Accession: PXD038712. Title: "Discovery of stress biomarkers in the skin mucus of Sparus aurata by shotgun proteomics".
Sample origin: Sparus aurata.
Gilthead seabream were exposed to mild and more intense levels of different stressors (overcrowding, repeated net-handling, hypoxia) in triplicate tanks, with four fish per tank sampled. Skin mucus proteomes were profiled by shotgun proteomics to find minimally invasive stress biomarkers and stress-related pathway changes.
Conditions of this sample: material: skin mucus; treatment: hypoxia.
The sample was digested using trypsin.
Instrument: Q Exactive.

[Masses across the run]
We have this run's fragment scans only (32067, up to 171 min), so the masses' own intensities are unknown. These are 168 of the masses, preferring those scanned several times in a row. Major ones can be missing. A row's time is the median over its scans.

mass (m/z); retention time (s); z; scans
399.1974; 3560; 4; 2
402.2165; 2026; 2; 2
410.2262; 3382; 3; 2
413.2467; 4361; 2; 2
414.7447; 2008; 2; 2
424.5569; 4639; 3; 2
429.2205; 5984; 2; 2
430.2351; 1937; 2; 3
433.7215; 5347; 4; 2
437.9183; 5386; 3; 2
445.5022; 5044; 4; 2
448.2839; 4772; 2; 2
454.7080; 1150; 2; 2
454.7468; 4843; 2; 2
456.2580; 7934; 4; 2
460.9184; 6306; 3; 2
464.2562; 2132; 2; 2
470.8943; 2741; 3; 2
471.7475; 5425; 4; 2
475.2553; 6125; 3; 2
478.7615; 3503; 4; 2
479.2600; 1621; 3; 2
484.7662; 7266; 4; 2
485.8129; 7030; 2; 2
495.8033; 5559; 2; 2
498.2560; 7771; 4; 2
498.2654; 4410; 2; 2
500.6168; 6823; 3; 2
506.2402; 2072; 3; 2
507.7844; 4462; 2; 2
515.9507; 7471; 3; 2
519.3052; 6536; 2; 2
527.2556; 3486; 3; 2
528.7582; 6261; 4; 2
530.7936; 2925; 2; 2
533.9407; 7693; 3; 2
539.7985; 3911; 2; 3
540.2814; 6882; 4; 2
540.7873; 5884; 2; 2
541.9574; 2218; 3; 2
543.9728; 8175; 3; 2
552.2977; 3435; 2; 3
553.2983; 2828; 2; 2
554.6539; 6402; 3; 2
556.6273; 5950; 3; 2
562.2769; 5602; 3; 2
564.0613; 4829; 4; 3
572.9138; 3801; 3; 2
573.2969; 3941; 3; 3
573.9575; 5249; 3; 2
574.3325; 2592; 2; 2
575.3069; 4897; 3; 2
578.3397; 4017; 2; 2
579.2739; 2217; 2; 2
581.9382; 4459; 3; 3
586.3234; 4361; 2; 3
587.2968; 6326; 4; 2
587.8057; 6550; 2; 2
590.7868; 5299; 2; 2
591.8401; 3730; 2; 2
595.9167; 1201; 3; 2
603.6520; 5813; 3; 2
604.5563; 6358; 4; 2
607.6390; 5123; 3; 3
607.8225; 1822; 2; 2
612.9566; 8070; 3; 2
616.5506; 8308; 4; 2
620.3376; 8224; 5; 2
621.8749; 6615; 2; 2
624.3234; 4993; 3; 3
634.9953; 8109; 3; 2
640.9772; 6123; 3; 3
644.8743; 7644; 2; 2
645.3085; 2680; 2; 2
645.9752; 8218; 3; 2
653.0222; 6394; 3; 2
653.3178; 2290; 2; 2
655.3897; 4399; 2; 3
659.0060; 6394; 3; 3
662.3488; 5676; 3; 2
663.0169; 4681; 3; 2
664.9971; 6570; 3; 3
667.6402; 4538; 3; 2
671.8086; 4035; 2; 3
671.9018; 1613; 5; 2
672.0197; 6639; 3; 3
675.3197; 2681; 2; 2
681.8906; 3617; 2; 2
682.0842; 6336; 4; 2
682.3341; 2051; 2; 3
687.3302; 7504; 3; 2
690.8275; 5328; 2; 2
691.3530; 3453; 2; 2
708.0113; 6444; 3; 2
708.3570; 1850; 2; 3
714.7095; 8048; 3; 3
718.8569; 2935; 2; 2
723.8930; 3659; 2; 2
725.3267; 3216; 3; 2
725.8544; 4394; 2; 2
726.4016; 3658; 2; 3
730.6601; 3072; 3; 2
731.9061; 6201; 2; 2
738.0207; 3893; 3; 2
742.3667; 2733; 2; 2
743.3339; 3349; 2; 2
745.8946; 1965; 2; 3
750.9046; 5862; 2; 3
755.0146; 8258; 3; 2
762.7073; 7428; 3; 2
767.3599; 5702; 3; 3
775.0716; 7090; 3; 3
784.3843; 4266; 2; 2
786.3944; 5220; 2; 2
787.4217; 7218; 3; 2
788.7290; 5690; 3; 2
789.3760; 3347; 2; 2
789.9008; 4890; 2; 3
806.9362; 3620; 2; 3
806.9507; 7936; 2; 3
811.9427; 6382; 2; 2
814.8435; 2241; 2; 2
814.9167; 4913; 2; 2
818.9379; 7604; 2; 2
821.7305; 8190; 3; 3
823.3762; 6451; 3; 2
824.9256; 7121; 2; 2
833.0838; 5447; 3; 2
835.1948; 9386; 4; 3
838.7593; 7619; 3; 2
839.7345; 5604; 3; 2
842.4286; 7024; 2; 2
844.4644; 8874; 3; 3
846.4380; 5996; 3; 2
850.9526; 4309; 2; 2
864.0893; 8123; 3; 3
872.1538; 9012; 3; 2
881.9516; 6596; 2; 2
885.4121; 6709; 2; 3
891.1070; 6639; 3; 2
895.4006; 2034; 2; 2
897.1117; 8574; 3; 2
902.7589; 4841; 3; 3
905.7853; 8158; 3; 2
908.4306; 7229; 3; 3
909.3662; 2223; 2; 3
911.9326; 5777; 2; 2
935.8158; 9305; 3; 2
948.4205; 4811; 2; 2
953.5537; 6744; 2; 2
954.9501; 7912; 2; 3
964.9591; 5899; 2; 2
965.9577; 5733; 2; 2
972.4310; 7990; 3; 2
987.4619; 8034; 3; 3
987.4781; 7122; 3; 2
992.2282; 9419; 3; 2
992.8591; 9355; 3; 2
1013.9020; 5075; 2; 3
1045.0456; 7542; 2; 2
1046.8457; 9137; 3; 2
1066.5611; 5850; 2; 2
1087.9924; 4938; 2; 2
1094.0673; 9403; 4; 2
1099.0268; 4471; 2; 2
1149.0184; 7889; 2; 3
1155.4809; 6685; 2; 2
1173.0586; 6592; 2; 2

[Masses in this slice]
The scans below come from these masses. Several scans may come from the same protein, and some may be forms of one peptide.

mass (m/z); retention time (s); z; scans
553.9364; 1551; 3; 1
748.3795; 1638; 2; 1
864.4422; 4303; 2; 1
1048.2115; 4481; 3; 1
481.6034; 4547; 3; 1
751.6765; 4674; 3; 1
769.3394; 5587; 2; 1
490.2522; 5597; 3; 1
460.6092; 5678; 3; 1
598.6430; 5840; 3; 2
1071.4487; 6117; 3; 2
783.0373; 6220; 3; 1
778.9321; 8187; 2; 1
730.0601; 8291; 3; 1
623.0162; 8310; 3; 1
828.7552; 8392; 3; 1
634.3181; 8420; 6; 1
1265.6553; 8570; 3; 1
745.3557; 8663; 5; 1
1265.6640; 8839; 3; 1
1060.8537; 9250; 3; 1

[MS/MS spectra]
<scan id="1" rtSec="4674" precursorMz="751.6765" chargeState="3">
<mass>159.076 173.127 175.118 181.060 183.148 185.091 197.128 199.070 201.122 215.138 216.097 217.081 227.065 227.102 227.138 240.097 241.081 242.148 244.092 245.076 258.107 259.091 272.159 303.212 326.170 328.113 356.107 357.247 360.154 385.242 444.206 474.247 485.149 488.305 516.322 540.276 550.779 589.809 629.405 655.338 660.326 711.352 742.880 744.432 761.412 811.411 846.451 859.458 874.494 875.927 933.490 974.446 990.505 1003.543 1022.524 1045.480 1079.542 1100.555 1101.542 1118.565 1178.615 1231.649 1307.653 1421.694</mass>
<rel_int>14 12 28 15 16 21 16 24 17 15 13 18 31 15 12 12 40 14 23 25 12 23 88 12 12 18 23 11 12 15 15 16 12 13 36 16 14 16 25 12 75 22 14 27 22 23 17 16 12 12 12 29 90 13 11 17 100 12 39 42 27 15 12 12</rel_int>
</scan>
Best candidate: EDEEESLNEVGYDDIGGVRK
Conf.: 99%
Source protein: Transitional endoplasmic reticulum ATPase (VCP, A0A671VWG5)
Marked peaks: 217.081 (a2); 227.065 (b2-H2O); 245.076 (b2); 303.212 (y2); 356.107 (b3-H2O); 444.206 (internal ESLN); 485.149 (b4-H2O); 516.322 (y5); 540.276 (y10(2+)); 589.809 (y11(2+)); 629.405 (y6); 711.352 (y13(2+)); 744.432 (y7); 811.411 (y15(2+)); 859.458 (y8); 875.927 (y16(2+)); 1022.524 (y9); 1079.542 (y10); 1178.615 (y11); 1307.653 (y12); 1421.694 (y13)

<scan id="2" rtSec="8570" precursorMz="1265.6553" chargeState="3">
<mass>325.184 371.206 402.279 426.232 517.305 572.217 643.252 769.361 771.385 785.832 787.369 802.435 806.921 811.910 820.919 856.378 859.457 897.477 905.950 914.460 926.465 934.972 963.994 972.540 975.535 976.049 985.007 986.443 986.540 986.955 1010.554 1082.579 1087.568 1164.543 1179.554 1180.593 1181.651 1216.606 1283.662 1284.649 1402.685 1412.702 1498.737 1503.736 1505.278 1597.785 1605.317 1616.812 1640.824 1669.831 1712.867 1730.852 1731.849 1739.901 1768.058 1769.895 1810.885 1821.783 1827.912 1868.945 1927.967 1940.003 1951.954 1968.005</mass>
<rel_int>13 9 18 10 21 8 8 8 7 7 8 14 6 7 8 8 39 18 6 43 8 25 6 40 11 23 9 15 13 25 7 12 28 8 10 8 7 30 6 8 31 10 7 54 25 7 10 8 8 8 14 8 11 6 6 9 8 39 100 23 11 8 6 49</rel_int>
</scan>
Best candidate: WALSQSNPSALRETVVEVPNITWEDIGGLDDVKR
Conf.: 99%
Source protein: Transitional endoplasmic reticulum ATPase (VCP, A0A671VWG5)
Marked peaks: 325.184 (internal PNI); 371.206 (b3); 402.279 (y3); 426.232 (internal PNIT); 517.305 (y4); 769.361 (b7-H2O); 771.385 (b14(2+)); 787.369 (b7); 802.435 (y7); 811.910 (b15-H2O(2+)); 820.919 (b15(2+)); 859.457 (y8); 905.950 (y16-NH3(2+)); 914.460 (y16(2+)); 926.465 (b17-NH3(2+)); 934.972 (b17(2+)); 963.994 (y17(2+)); 972.540 (y9); 1087.568 (y10); 1216.606 (y11); 1402.685 (y12); 1503.736 (y13); 1605.317 (y29(2+)); 1616.812 (y14); 1640.824 (b15); 1712.867 (y31(2+)); 1730.852 (y15); 1731.849 (y15+i); 1739.901 (b16); 1827.912 (y16); 1868.945 (b17); 1940.003 (a18); 1968.005 (b18)

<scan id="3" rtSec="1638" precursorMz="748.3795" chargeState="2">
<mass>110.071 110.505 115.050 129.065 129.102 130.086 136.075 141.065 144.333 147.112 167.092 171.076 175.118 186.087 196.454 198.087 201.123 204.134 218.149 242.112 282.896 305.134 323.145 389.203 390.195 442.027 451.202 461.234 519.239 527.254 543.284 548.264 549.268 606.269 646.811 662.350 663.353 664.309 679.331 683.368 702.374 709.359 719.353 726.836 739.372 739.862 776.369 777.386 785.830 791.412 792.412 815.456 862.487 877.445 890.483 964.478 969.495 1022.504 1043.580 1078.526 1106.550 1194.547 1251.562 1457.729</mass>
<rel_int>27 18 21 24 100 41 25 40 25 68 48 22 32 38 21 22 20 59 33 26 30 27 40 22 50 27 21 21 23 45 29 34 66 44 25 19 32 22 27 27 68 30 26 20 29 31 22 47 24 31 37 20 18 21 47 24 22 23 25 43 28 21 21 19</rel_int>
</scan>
Best candidate: RASPDHIISEGEGK
Conf.: 99%
Source protein: Sulfurtransferase (TST, A0A671WJ80)
Marked peaks: 110.071 (imm(H)); 129.102 (y1-H2O); 130.086 (y1-NH3); 147.112 (y1); 204.134 (y2); 389.203 (b7(2+)); 390.195 (y4); 519.239 (y5); 527.254 (b5); 606.269 (y6); 646.811 (b12(2+)); 664.309 (b6); 719.353 (y7); 739.372 (precursor-H2O(2+)); 739.862 (precursor-NH3(2+)); 862.487 (a8); 890.483 (b8); 969.495 (y9); 1106.550 (b10)

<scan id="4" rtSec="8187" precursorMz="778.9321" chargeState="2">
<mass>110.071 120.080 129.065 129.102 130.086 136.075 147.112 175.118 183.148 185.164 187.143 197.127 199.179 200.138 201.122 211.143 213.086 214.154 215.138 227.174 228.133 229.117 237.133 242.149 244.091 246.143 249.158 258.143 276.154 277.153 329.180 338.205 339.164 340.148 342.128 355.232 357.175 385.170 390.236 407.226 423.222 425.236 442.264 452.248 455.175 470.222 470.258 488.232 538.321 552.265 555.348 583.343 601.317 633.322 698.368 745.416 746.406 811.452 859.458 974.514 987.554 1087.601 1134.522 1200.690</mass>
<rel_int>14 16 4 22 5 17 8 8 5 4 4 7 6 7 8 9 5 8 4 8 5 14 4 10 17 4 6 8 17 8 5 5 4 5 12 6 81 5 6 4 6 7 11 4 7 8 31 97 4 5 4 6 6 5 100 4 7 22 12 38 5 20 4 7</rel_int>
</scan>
Best candidate: LDQLIYIPLPDEK
Conf.: 99%
Source protein: Transitional endoplasmic reticulum ATPase (VCP, A0A671VWG5)
Marked peaks: 129.102 (y1-H2O); 130.086 (y1-NH3); 136.075 (imm(Y)); 147.112 (y1); 183.148 (internal IP-CO); 199.179 (internal LI-CO); 201.122 (a2); 211.143 (internal IP); 213.086 (internal PD); 214.154 (internal QL-CO); 227.174 (internal LI); 229.117 (b2); 242.149 (internal QL); 244.091 (internal DQ); 249.158 (internal IY-CO); 258.143 (y2-H2O); 276.154 (y2); 277.153 (internal IY); 329.180 (a3); 339.164 (b3-H2O); 340.148 (b3-NH3); 342.128 (internal PDE); 355.232 (internal QLI); 357.175 (b3); 390.236 (internal LIY); 423.222 (internal PLPD); 442.264 (a4); 452.248 (b4-H2O); 470.222 (y4-H2O); 470.258 (b4); 488.232 (y4); 552.265 (internal PLPDE); 555.348 (a5); 583.343 (b5); 601.317 (y5); 698.368 (y6); 746.406 (b6); 811.452 (y7); 974.514 (y8); 1087.601 (y9); 1200.690 (y10)

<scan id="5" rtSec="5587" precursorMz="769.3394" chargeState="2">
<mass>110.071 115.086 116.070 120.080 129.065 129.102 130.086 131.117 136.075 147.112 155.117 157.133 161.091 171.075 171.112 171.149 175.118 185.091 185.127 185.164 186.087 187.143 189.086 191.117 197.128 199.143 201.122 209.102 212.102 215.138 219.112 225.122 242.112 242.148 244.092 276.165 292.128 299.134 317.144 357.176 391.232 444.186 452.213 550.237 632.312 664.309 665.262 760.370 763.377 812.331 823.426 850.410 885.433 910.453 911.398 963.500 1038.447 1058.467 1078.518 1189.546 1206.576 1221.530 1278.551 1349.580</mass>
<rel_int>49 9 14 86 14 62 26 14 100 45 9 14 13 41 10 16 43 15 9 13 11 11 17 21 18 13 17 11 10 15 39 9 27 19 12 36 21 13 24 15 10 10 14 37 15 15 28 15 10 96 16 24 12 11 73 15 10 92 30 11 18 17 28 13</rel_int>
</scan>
Best candidate: STAGYFVFDNTC[Carbamidomethyl]R
Conf.: 99%
Source protein: Zgc:171452 (A0A671YT65)
Marked peaks: 120.080 (imm(F)); 129.065 (internal AG); 136.075 (imm(Y)); 161.091 (a2); 171.075 (b2-H2O); 175.118 (y1); 189.086 (b2); 242.112 (b3-H2O); 292.128 (internal AGY); 299.134 (b4-H2O); 317.144 (b4); 550.237 (y4); 665.262 (y5); 812.331 (y6); 911.398 (y7); 1058.467 (y8); 1221.530 (y9); 1278.551 (y10); 1349.580 (y11)

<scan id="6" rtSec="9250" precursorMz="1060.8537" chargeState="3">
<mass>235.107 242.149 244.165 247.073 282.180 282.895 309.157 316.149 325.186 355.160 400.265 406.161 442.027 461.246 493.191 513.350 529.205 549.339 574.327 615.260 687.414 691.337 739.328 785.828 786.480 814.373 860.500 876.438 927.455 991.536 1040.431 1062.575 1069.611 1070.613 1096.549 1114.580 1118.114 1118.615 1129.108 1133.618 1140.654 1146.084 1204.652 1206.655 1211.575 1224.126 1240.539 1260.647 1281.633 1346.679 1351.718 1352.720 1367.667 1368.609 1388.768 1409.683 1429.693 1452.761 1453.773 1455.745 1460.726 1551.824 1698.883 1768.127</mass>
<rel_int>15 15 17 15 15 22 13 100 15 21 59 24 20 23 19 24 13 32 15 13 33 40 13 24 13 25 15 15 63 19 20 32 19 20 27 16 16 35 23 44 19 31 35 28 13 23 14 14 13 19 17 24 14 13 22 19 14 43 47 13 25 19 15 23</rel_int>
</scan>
Best candidate: unknown

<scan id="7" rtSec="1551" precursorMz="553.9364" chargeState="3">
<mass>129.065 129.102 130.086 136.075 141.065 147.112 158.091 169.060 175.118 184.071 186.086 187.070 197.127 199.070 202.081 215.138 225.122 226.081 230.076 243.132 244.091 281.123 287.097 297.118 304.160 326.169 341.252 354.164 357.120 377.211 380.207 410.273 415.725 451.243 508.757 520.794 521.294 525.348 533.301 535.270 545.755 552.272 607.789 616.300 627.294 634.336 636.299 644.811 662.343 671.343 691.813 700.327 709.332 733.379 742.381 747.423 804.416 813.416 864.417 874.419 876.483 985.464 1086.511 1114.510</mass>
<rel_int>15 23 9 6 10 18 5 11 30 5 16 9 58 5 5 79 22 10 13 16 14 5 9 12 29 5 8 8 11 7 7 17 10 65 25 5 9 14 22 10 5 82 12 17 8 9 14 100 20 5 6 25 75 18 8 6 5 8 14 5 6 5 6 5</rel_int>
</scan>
Best candidate: ELEGQSDAAAVREER
Conf.: 99%
Source protein: Selenoprotein O (SELENOO, A0A671THU5)
Marked peaks: 158.091 (y1-NH3); 169.060 (internal EG-H2O); 175.118 (y1); 186.086 (internal GQ); 187.070 (internal EG); 215.138 (a2); 225.122 (b2-H2O); 243.132 (b2); 304.160 (y2); 354.164 (b3-H2O); 380.207 (y6(2+)); 415.725 (y7(2+)); 451.243 (y8(2+)); 508.757 (y9(2+)); 552.272 (y10(2+)); 607.789 (y11-NH3(2+)); 616.300 (y11(2+)); 636.299 (y12-NH3(2+)); 644.811 (y12(2+)); 671.343 (y5-NH3); 700.327 (y13-H2O(2+)); 709.332 (y13(2+)); 742.381 (y6-NH3); 813.416 (y7-NH3); 1086.511 (y10-NH3)

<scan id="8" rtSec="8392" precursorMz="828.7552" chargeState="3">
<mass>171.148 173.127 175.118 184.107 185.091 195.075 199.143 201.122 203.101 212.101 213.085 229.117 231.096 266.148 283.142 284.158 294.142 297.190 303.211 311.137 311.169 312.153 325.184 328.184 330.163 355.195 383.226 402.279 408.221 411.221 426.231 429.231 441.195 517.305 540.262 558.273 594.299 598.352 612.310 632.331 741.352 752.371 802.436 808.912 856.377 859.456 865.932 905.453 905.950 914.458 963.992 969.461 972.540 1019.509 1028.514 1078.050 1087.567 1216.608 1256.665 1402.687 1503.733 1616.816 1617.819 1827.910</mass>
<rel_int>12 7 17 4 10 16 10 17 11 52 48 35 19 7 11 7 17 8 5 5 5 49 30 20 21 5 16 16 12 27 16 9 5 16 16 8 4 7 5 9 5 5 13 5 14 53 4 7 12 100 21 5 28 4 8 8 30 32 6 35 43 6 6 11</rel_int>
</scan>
Compared with scan 2, this peptide measures about 1310.70 Da lighter. The peaks in common include scan 2's y10, y11, y12, y13, y14, y16, y16(2+) and y17(2+).
Best candidate: ETVVEVPNITWEDIGGLDDVKR
Conf.: 99%
Source protein: Transitional endoplasmic reticulum ATPase (VCP, A0A671VWG5)
Marked peaks: 171.148 (internal VV-CO); 173.127 (internal TV-CO); 175.118 (y1); 184.107 (internal PN-CO); 199.143 (internal VV); 201.122 (internal TV); 203.101 (a2); 212.101 (internal PN); 213.085 (b2-H2O); 229.117 (internal VE); 231.096 (b2); 303.211 (y2); 311.169 (internal VPN); 312.153 (b3-H2O); 325.184 (internal PNI); 328.184 (internal VVE); 330.163 (b3); 402.279 (y3); 411.221 (b4-H2O); 426.231 (internal PNIT); 429.231 (b4); 517.305 (y4); 540.262 (b5-H2O); 558.273 (b5); 612.310 (internal PNITW); 632.331 (y5); 741.352 (internal PNITWE); 752.371 (y13(2+)); 802.436 (y7); 808.912 (y14(2+)); 859.456 (y8); 865.932 (y15(2+)); 905.453 (y16-H2O(2+)); 905.950 (y16-NH3(2+)); 914.458 (y16(2+)); 963.992 (y17(2+)); 972.540 (y9); 1019.509 (y18-H2O(2+)); 1028.514 (y18(2+)); 1078.050 (y19(2+)); 1087.567 (y10); 1216.608 (y11); 1402.687 (y12); 1503.733 (y13); 1616.816 (y14); 1617.819 (y14+i); 1827.910 (y16)

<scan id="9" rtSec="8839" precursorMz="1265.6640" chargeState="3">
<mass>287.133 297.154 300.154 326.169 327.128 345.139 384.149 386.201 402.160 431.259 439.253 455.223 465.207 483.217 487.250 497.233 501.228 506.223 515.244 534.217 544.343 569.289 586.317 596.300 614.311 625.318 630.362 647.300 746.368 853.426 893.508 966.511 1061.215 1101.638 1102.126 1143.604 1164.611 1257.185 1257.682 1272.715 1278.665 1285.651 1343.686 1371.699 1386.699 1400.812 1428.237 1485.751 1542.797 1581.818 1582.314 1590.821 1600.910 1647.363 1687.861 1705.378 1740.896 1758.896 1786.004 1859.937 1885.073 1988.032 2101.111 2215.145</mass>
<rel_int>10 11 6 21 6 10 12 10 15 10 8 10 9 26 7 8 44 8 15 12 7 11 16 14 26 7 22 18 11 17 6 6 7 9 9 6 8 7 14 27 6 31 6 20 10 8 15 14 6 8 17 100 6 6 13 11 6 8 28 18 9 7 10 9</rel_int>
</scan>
Best candidate: unknown
Some peaks fit a peptide that may have been co-isolated: DVDGFLVGGASLKPEFIEIINAKV [z=2] - 431.259 (y4); 534.217 (b5); 544.343 (y5); 647.300 (b6); 746.368 (b7); 1272.715 (y11); 1400.812 (y12); 1485.751 (b15); 1786.004 (y17); 1885.073 (y18); 1988.032 (b19); 2101.111 (b20)

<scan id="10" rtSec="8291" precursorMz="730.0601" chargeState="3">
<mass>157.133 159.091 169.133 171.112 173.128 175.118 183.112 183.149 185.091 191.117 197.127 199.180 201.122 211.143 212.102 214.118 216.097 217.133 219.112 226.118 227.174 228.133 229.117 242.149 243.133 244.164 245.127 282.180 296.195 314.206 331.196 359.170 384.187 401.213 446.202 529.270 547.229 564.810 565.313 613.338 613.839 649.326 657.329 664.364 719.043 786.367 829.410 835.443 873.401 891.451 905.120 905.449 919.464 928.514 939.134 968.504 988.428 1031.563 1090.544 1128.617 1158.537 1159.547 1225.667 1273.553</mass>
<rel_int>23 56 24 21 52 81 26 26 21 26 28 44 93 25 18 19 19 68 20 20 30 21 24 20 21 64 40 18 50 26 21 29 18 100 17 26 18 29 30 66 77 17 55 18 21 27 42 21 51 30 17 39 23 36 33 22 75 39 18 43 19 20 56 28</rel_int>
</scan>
Best candidate: FAPFNSVVTPPPVHYIQFK
Conf.: 90%
Source protein: N-alpha-acetyltransferase 35, NatC auxiliary subunit (NAA35, A0A671VDY5)
Marked peaks: 191.117 (a2); 219.112 (b2); 564.810 (y9(2+)); 565.313 (y9(2+)+i); 613.338 (y10(2+)); 613.839 (y10(2+)+i); 835.443 (y6); 1031.563 (y8); 1128.617 (y9); 1225.667 (y10)

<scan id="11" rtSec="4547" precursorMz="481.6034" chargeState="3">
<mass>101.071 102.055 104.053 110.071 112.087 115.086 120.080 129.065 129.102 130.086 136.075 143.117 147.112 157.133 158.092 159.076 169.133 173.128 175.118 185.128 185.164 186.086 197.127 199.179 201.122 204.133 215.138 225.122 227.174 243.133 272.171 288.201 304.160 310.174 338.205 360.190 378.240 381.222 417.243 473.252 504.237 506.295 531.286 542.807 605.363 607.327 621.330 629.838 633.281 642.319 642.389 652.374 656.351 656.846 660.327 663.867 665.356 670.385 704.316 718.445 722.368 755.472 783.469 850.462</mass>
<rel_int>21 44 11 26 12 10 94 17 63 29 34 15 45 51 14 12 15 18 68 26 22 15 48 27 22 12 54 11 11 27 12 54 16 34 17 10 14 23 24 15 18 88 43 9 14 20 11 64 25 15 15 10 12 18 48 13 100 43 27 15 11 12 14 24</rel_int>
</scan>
Best candidate: LAIRESIENEIR
Conf.: 99%
Source protein: Transitional endoplasmic reticulum ATPase (VCP, A0A671VWG5)
Marked peaks: 102.055 (imm(E)); 112.087 (imm(R-NH3)); 157.133 (a2); 158.092 (y1-NH3); 175.118 (y1); 185.128 (b2); 288.201 (y2); 417.243 (y3); 531.286 (y4); 621.330 (y10-NH3(2+)); 629.838 (y10(2+)); 642.319 (y5-H2O); 642.389 (a6); 652.374 (b6-H2O); 656.351 (y11-H2O(2+)); 656.846 (y11-NH3(2+)); 660.327 (y5); 665.356 (y11(2+)); 670.385 (b6); 755.472 (a7); 783.469 (b7)

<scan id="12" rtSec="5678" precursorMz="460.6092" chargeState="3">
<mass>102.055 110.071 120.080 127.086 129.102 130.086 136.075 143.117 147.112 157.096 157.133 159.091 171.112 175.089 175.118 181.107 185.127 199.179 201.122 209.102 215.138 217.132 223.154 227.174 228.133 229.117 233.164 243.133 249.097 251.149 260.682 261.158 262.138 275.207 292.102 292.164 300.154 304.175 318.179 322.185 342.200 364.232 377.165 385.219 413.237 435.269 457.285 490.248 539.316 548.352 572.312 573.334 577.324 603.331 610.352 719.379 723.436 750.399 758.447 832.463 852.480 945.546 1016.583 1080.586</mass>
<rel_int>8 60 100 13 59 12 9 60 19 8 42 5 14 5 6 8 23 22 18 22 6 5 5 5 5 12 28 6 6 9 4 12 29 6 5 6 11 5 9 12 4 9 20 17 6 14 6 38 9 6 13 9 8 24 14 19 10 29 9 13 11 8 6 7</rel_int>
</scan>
Best candidate: LLHAILFDRPGK
Conf.: 99%
Source protein: DEK proto-oncogene (dek, A0A671VL76)
Marked peaks: 110.071 (imm(H)); 120.080 (imm(F)); 129.102 (y1-H2O); 130.086 (y1-NH3); 147.112 (y1); 199.179 (a2); 227.174 (b2); 322.185 (internal LHA); 364.232 (b3); 385.219 (y10(3+)); 435.269 (b4); 457.285 (y4); 548.352 (b5); 572.312 (y5); 577.324 (y10(2+)); 719.379 (y6); 832.463 (y7); 945.546 (y8); 1016.583 (y9)
Probably co-isolated: GLFIIDDK [z=2] - 171.112 (b2); 262.138 (y2); 318.179 (b3); 377.165 (y3); 490.248 (y4); 603.331 (y5); 750.399 (y6)

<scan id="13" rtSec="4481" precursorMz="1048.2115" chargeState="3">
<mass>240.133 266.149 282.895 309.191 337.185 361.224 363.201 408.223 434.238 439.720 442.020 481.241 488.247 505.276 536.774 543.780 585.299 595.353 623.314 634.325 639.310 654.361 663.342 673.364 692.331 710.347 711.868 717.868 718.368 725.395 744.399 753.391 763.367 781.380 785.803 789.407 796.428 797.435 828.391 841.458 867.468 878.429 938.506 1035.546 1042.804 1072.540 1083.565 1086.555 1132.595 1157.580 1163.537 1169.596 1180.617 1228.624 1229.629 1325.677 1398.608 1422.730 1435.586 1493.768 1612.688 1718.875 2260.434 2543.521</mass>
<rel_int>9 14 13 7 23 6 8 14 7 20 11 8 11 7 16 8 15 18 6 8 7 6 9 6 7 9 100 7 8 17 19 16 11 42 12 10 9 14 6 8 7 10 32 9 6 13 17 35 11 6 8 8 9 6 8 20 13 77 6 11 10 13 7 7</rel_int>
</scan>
Best candidate: unassigned

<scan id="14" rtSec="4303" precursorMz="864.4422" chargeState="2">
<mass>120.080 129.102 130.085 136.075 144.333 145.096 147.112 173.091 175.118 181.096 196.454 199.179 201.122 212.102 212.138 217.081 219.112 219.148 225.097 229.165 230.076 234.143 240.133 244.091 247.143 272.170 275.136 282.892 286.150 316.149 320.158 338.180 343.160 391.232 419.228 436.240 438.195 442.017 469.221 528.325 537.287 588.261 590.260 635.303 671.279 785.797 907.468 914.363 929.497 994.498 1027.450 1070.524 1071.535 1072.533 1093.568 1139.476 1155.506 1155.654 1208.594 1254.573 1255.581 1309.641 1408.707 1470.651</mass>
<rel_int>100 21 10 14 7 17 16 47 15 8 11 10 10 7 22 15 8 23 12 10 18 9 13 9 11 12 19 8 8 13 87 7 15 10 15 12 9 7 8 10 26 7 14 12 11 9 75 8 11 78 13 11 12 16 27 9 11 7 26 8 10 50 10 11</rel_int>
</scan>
Best candidate: TAFVTDVSPSSVTTTSK
Conf.: 99%
Source protein: Zgc:171452 (A0A671YT65)
Marked peaks: 120.080 (imm(F)); 129.102 (y1-H2O); 130.085 (y1-NH3); 145.096 (a2); 147.112 (y1); 173.091 (b2); 201.122 (internal VT); 217.081 (internal TD); 219.112 (internal AF); 219.148 (internal FV-CO); 234.143 (y2); 247.143 (internal FV); 316.149 (internal VTD); 320.158 (b3); 391.232 (a4); 419.228 (b4); 436.240 (y4); 537.287 (y5); 635.303 (b6); 907.468 (y9); 994.498 (y10); 1093.568 (y11); 1208.594 (y12); 1309.641 (y13); 1408.707 (y14)

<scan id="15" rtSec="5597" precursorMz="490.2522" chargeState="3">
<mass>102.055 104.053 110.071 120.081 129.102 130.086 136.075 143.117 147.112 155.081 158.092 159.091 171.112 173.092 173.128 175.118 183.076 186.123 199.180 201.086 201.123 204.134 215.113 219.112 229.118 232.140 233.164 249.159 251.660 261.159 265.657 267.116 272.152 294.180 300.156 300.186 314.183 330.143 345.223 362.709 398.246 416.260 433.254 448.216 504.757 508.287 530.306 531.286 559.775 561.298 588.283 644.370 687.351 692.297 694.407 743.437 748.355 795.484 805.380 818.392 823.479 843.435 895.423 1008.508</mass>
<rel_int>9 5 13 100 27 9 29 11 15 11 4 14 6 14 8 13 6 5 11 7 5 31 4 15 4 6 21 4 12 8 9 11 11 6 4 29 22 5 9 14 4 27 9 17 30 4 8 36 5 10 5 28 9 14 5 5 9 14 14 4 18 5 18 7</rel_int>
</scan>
Best candidate: EAFLLFDRTGDGK
Conf.: 99%
Source protein: EF-hand domain-containing protein (zgc:153867, A0A671X1Q3)
Marked peaks: 102.055 (a1); 120.081 (imm(F)); 129.102 (y1-H2O); 130.086 (y1-NH3); 147.112 (y1); 173.092 (a2); 183.076 (b2-H2O); 186.123 (y2-H2O); 201.086 (b2); 204.134 (y2); 330.143 (b3-H2O); 448.216 (y8(2+)); 504.757 (y9(2+)); 561.298 (y10(2+)); 748.355 (y7); 895.423 (y8); 1008.508 (y9)
Probably co-isolated: LYRPPPVLDALGR [z=3] - 175.118 (y1); 232.140 (y2); 345.223 (y3); 416.260 (y4); 433.254 (b3); 530.306 (b4); 531.286 (y5); 644.370 (y6); 743.437 (y7); 823.479 (b7)

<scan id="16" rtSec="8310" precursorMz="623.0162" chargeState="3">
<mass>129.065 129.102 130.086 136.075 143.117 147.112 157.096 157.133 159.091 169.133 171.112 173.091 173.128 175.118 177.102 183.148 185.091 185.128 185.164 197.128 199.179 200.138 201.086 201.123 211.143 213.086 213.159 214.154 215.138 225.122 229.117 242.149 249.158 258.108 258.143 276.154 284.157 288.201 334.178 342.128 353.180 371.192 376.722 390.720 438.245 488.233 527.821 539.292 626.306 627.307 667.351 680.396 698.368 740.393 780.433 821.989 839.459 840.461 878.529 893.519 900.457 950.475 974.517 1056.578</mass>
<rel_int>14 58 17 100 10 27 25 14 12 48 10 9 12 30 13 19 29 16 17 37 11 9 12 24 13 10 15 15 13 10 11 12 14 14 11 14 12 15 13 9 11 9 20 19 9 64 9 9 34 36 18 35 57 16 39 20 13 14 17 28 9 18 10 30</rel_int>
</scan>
Against scan 4, the neutral mass is about 310.18 Da heavier. Shared peaks include scan 4's y1, y2, y4, y6 and y8. Shifted by that mass: scan 4's b2 to 539.292 (b5 here), b3 to 667.351 (b6 here), b4 to 780.433 (b7 here), b5 to 893.519 (b8 here), b6 to 1056.578 (b9 here).
Best candidate: PGRLDQLIYIPLPDEK
Conf.: 99%
Source protein: Transitional endoplasmic reticulum ATPase (VCP, A0A671VWG5)
Marked peaks: 129.102 (y1-H2O); 130.086 (y1-NH3); 136.075 (imm(Y)); 147.112 (y1); 258.143 (y2-H2O); 276.154 (y2); 334.178 (b6(2+)); 342.128 (internal PDE); 390.720 (b7(2+)); 488.233 (y4); 539.292 (b5); 667.351 (b6); 698.368 (y6); 780.433 (b7); 893.519 (b8); 974.517 (y8); 1056.578 (b9)

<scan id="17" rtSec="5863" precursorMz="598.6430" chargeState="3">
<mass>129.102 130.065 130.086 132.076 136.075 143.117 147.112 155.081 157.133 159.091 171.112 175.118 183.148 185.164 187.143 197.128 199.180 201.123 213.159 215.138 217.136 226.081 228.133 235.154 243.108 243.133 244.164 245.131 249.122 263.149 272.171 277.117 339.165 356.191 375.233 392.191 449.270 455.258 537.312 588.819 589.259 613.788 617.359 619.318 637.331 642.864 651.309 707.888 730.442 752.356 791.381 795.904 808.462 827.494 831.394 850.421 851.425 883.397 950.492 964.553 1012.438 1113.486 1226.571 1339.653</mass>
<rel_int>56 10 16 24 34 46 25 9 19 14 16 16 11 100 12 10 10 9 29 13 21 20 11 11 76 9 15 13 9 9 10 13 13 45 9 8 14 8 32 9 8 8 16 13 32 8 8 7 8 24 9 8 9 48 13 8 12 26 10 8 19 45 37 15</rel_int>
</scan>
Best candidate: VINQILTEMDGMSSKK
Conf.: 99%
Source protein: Transitional endoplasmic reticulum ATPase (VCP, A0A671VWG5)
Marked peaks: 129.102 (y1-H2O); 130.086 (y1-NH3); 147.112 (y1); 185.164 (a2); 213.159 (b2); 356.191 (internal INQ); 449.270 (y4); 455.258 (b4); 613.788 (y11(2+)); 619.318 (y6-H2O); 637.331 (y6); 752.356 (y7); 791.381 (y14(2+)); 883.397 (y8); 1012.438 (y9); 1113.486 (y10); 1226.571 (y11); 1339.653 (y12)

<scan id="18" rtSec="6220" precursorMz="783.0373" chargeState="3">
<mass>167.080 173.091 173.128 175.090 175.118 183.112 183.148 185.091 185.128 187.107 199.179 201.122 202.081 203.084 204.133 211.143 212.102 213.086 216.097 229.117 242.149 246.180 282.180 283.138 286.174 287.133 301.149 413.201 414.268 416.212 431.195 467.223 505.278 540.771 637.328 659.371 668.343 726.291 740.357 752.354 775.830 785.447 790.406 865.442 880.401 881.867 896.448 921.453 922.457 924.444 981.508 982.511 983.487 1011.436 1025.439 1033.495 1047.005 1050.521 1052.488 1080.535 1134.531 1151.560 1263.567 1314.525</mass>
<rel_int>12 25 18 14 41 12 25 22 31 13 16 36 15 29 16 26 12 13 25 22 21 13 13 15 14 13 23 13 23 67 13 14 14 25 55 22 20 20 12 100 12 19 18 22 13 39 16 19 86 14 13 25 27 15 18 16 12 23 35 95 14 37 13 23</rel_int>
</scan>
Best candidate: ALLSSLPDVHGDMMASESTTER
Conf.: 90%
Source protein: Tubulin-specific chaperone D (TBCD, A0A671Z015)
Marked peaks: 175.118 (y1); 185.128 (b2); 287.133 (y2-NH3); 726.291 (y13(2+)); 775.830 (y14(2+)); 880.401 (y8); 881.867 (y16(2+)); 1011.436 (y9); 1025.439 (y19(2+)); 1314.525 (y12)
Probably co-isolated: NSVTNSTTANFEPSLDYC[Carbamidomethyl]VVK [z=3] - 202.081 (b2); 246.180 (y2); 301.149 (b3); 505.278 (y4); 668.343 (y5); 896.448 (y7); 983.487 (y8); 1080.535 (y9)

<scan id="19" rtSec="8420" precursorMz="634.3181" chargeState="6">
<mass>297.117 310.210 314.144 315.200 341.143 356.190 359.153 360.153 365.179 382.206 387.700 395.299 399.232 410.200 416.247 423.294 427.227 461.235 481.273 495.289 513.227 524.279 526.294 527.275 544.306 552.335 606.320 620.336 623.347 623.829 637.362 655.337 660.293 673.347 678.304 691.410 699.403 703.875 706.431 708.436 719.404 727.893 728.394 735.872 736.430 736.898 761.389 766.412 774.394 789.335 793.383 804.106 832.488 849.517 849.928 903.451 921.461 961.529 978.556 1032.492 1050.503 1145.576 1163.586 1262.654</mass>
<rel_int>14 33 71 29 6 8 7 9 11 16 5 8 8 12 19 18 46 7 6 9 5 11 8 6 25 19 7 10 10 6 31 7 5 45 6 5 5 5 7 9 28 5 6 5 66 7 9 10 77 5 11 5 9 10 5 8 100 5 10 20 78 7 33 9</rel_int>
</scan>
Best candidate: LADDVDLEQVANETHGHVGADLAALC[Carbamidomethyl]SEAALQAIRK
Conf.: 60%
Source protein: Transitional endoplasmic reticulum ATPase (VCP, A0A671VWG5), if the peptide is right
Marked peaks: 623.829 (y11(2+))
Probably co-isolated: ANQLPLVIEFTEQTAPK [z=3] - 314.144 (b3); 315.200 (y3); 416.247 (y4); 427.227 (b4); 524.279 (b5); 544.306 (y5); 637.362 (b6); 673.347 (y6); 736.430 (b7); 774.394 (y7); 849.517 (b8); 978.556 (b9); 1163.586 (y10)

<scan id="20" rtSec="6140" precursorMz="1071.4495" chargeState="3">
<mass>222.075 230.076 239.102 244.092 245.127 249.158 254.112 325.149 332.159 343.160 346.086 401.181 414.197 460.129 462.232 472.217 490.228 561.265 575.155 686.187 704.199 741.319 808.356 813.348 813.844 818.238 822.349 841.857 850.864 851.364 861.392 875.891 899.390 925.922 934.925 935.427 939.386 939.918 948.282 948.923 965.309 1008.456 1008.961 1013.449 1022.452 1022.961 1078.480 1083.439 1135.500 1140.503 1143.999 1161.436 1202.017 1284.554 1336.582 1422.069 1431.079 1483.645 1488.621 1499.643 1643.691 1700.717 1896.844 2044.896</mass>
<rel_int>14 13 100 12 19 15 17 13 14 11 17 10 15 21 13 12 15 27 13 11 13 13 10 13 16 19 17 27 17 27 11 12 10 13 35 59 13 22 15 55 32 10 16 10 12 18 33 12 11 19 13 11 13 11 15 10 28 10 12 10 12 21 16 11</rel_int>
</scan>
Best candidate: FPSSAAGGSGPSHGSGGTGSGPVFNEDNDDDLYG
Conf.: 90%
Source protein: Transitional endoplasmic reticulum ATPase (VCP, A0A671VWG5)
Marked peaks: 230.076 (internal DN); 239.102 (y2); 244.092 (internal NE); 245.127 (b2); 332.159 (b3); 343.160 (internal PSSA); 346.086 (internal DDD); 401.181 (b4-H2O); 414.197 (internal PSSAA); 460.129 (internal DNDD); 462.232 (a5); 472.217 (b5-H2O); 490.228 (b5); 561.265 (b6); 741.319 (b18-H2O(2+)); 813.348 (b20-H2O(2+)); 813.844 (b20-H2O(2+)+i); 822.349 (b20(2+)); 841.857 (b21-H2O(2+)); 850.864 (b21(2+)); 851.364 (b21(2+)+i); 899.390 (b22(2+)); 939.918 (b23-H2O(2+)); 948.923 (b23(2+)); 1013.449 (b24-H2O(2+)); 1022.452 (b24(2+)); 1022.961 (b24(2+)+i); 1140.503 (b13); 1143.999 (b26(2+)); 1284.554 (b15); 1422.069 (b31-H2O(2+)); 1431.079 (b31(2+)); 1499.643 (b18); 1643.691 (b20); 1700.717 (b21); 1896.844 (b23)

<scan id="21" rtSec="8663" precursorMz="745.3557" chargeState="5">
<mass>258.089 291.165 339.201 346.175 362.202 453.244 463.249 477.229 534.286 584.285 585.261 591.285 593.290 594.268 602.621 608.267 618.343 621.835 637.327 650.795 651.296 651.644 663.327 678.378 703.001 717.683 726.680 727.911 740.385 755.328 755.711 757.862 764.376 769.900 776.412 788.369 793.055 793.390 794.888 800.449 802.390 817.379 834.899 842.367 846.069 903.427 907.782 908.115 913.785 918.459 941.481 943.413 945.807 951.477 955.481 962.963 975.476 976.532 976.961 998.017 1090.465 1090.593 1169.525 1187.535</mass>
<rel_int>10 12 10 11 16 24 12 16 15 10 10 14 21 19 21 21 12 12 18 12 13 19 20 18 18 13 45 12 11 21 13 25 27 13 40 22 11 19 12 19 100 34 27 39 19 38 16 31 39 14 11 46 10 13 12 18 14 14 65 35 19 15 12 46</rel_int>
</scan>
Best candidate: FRGTEPEPRDDTLPGHFPGAINMPFTSFMDASGK
Conf.: 99%
Source protein: Sulfurtransferase (TST, A0A671WJ80)
Marked peaks: 291.165 (y3); 339.201 (internal PGAI); 346.175 (internal PFT); 362.202 (y4); 453.244 (internal PGAIN); 477.229 (y5); 584.285 (internal PGAINM); 585.261 (y11-H2O(2+)); 591.285 (b5); 594.268 (y11(2+)); 602.621 (b16(3+)); 608.267 (y6); 650.795 (b11(2+)); 651.296 (b11(2+)+i); 651.644 (b17(3+)); 703.001 (b19(3+)); 726.680 (b20(3+)); 757.862 (b13(2+)); 764.376 (b21(3+)); 802.390 (b22(3+)); 817.379 (b7); 834.899 (b15(2+)); 842.367 (y8); 846.069 (b23(3+)); 903.427 (b16(2+)); 943.413 (y9); 976.961 (b17(2+)); 1169.525 (y11-H2O); 1187.535 (y11)

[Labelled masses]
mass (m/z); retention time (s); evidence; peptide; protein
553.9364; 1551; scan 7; ELEGQSDAAAVREER; SELENOO
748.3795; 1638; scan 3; RASPDHIISEGEGK; TST
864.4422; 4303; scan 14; TAFVTDVSPSSVTTTSK; Zgc:171452 (A0A671YT65)
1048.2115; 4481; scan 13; unassigned; -
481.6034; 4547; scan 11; LAIRESIENEIR; VCP
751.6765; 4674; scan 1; EDEEESLNEVGYDDIGGVRK; VCP
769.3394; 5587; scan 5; STAGYFVFDNTC[Carbamidomethyl]R; Zgc:171452 (A0A671YT65)
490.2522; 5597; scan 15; EAFLLFDRTGDGK; EF-hand domain-containing protein (A0A671X1Q3)
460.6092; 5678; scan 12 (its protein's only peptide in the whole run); LLHAILFDRPGK; dek (rests on one peptide)
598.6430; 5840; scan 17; VINQILTEMDGMSSKK; VCP
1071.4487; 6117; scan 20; FPSSAAGGSGPSHGSGGTGSGPVFNEDNDDDLYG; VCP
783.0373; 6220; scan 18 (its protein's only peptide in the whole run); ALLSSLPDVHGDMMASESTTER; TBCD (rests on one peptide)
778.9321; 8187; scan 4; LDQLIYIPLPDEK; VCP
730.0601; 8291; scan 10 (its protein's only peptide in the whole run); FAPFNSVVTPPPVHYIQFK; NAA35 (rests on one peptide)
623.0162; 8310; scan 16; PGRLDQLIYIPLPDEK; VCP
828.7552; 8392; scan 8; ETVVEVPNITWEDIGGLDDVKR; VCP
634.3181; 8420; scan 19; LADDVDLEQVANETHGHVGADLAALC[Carbamidomethyl]SEAALQAIRK (uncertain); VCP, if the peptide is right
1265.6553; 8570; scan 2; WALSQSNPSALRETVVEVPNITWEDIGGLDDVKR; VCP
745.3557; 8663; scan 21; FRGTEPEPRDDTLPGHFPGAINMPFTSFMDASGK; TST
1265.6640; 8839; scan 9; unassigned; -
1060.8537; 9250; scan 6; unassigned; -

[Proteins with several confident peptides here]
- Scans 1, 2, 4, 8, 11, 16, 17 and 20: 8 peptides of Transitional endoplasmic reticulum ATPase (VCP, A0A671VWG5). These scans cover residues 192-211, 454-487, 600-615, 636-651, 697-708 and 773-806 of its 806 residues. Scan 19 may belong here too.
- Scans 3 and 21: 2 peptides of Sulfurtransferase (TST, A0A671WJ80). These scans cover residues 214-247 and 307-320 of its 322 residues.
- Scans 5 and 14: 2 peptides of Zgc:171452 (A0A671YT65). These scans cover residues 38-54 and 166-178 of its 289 residues.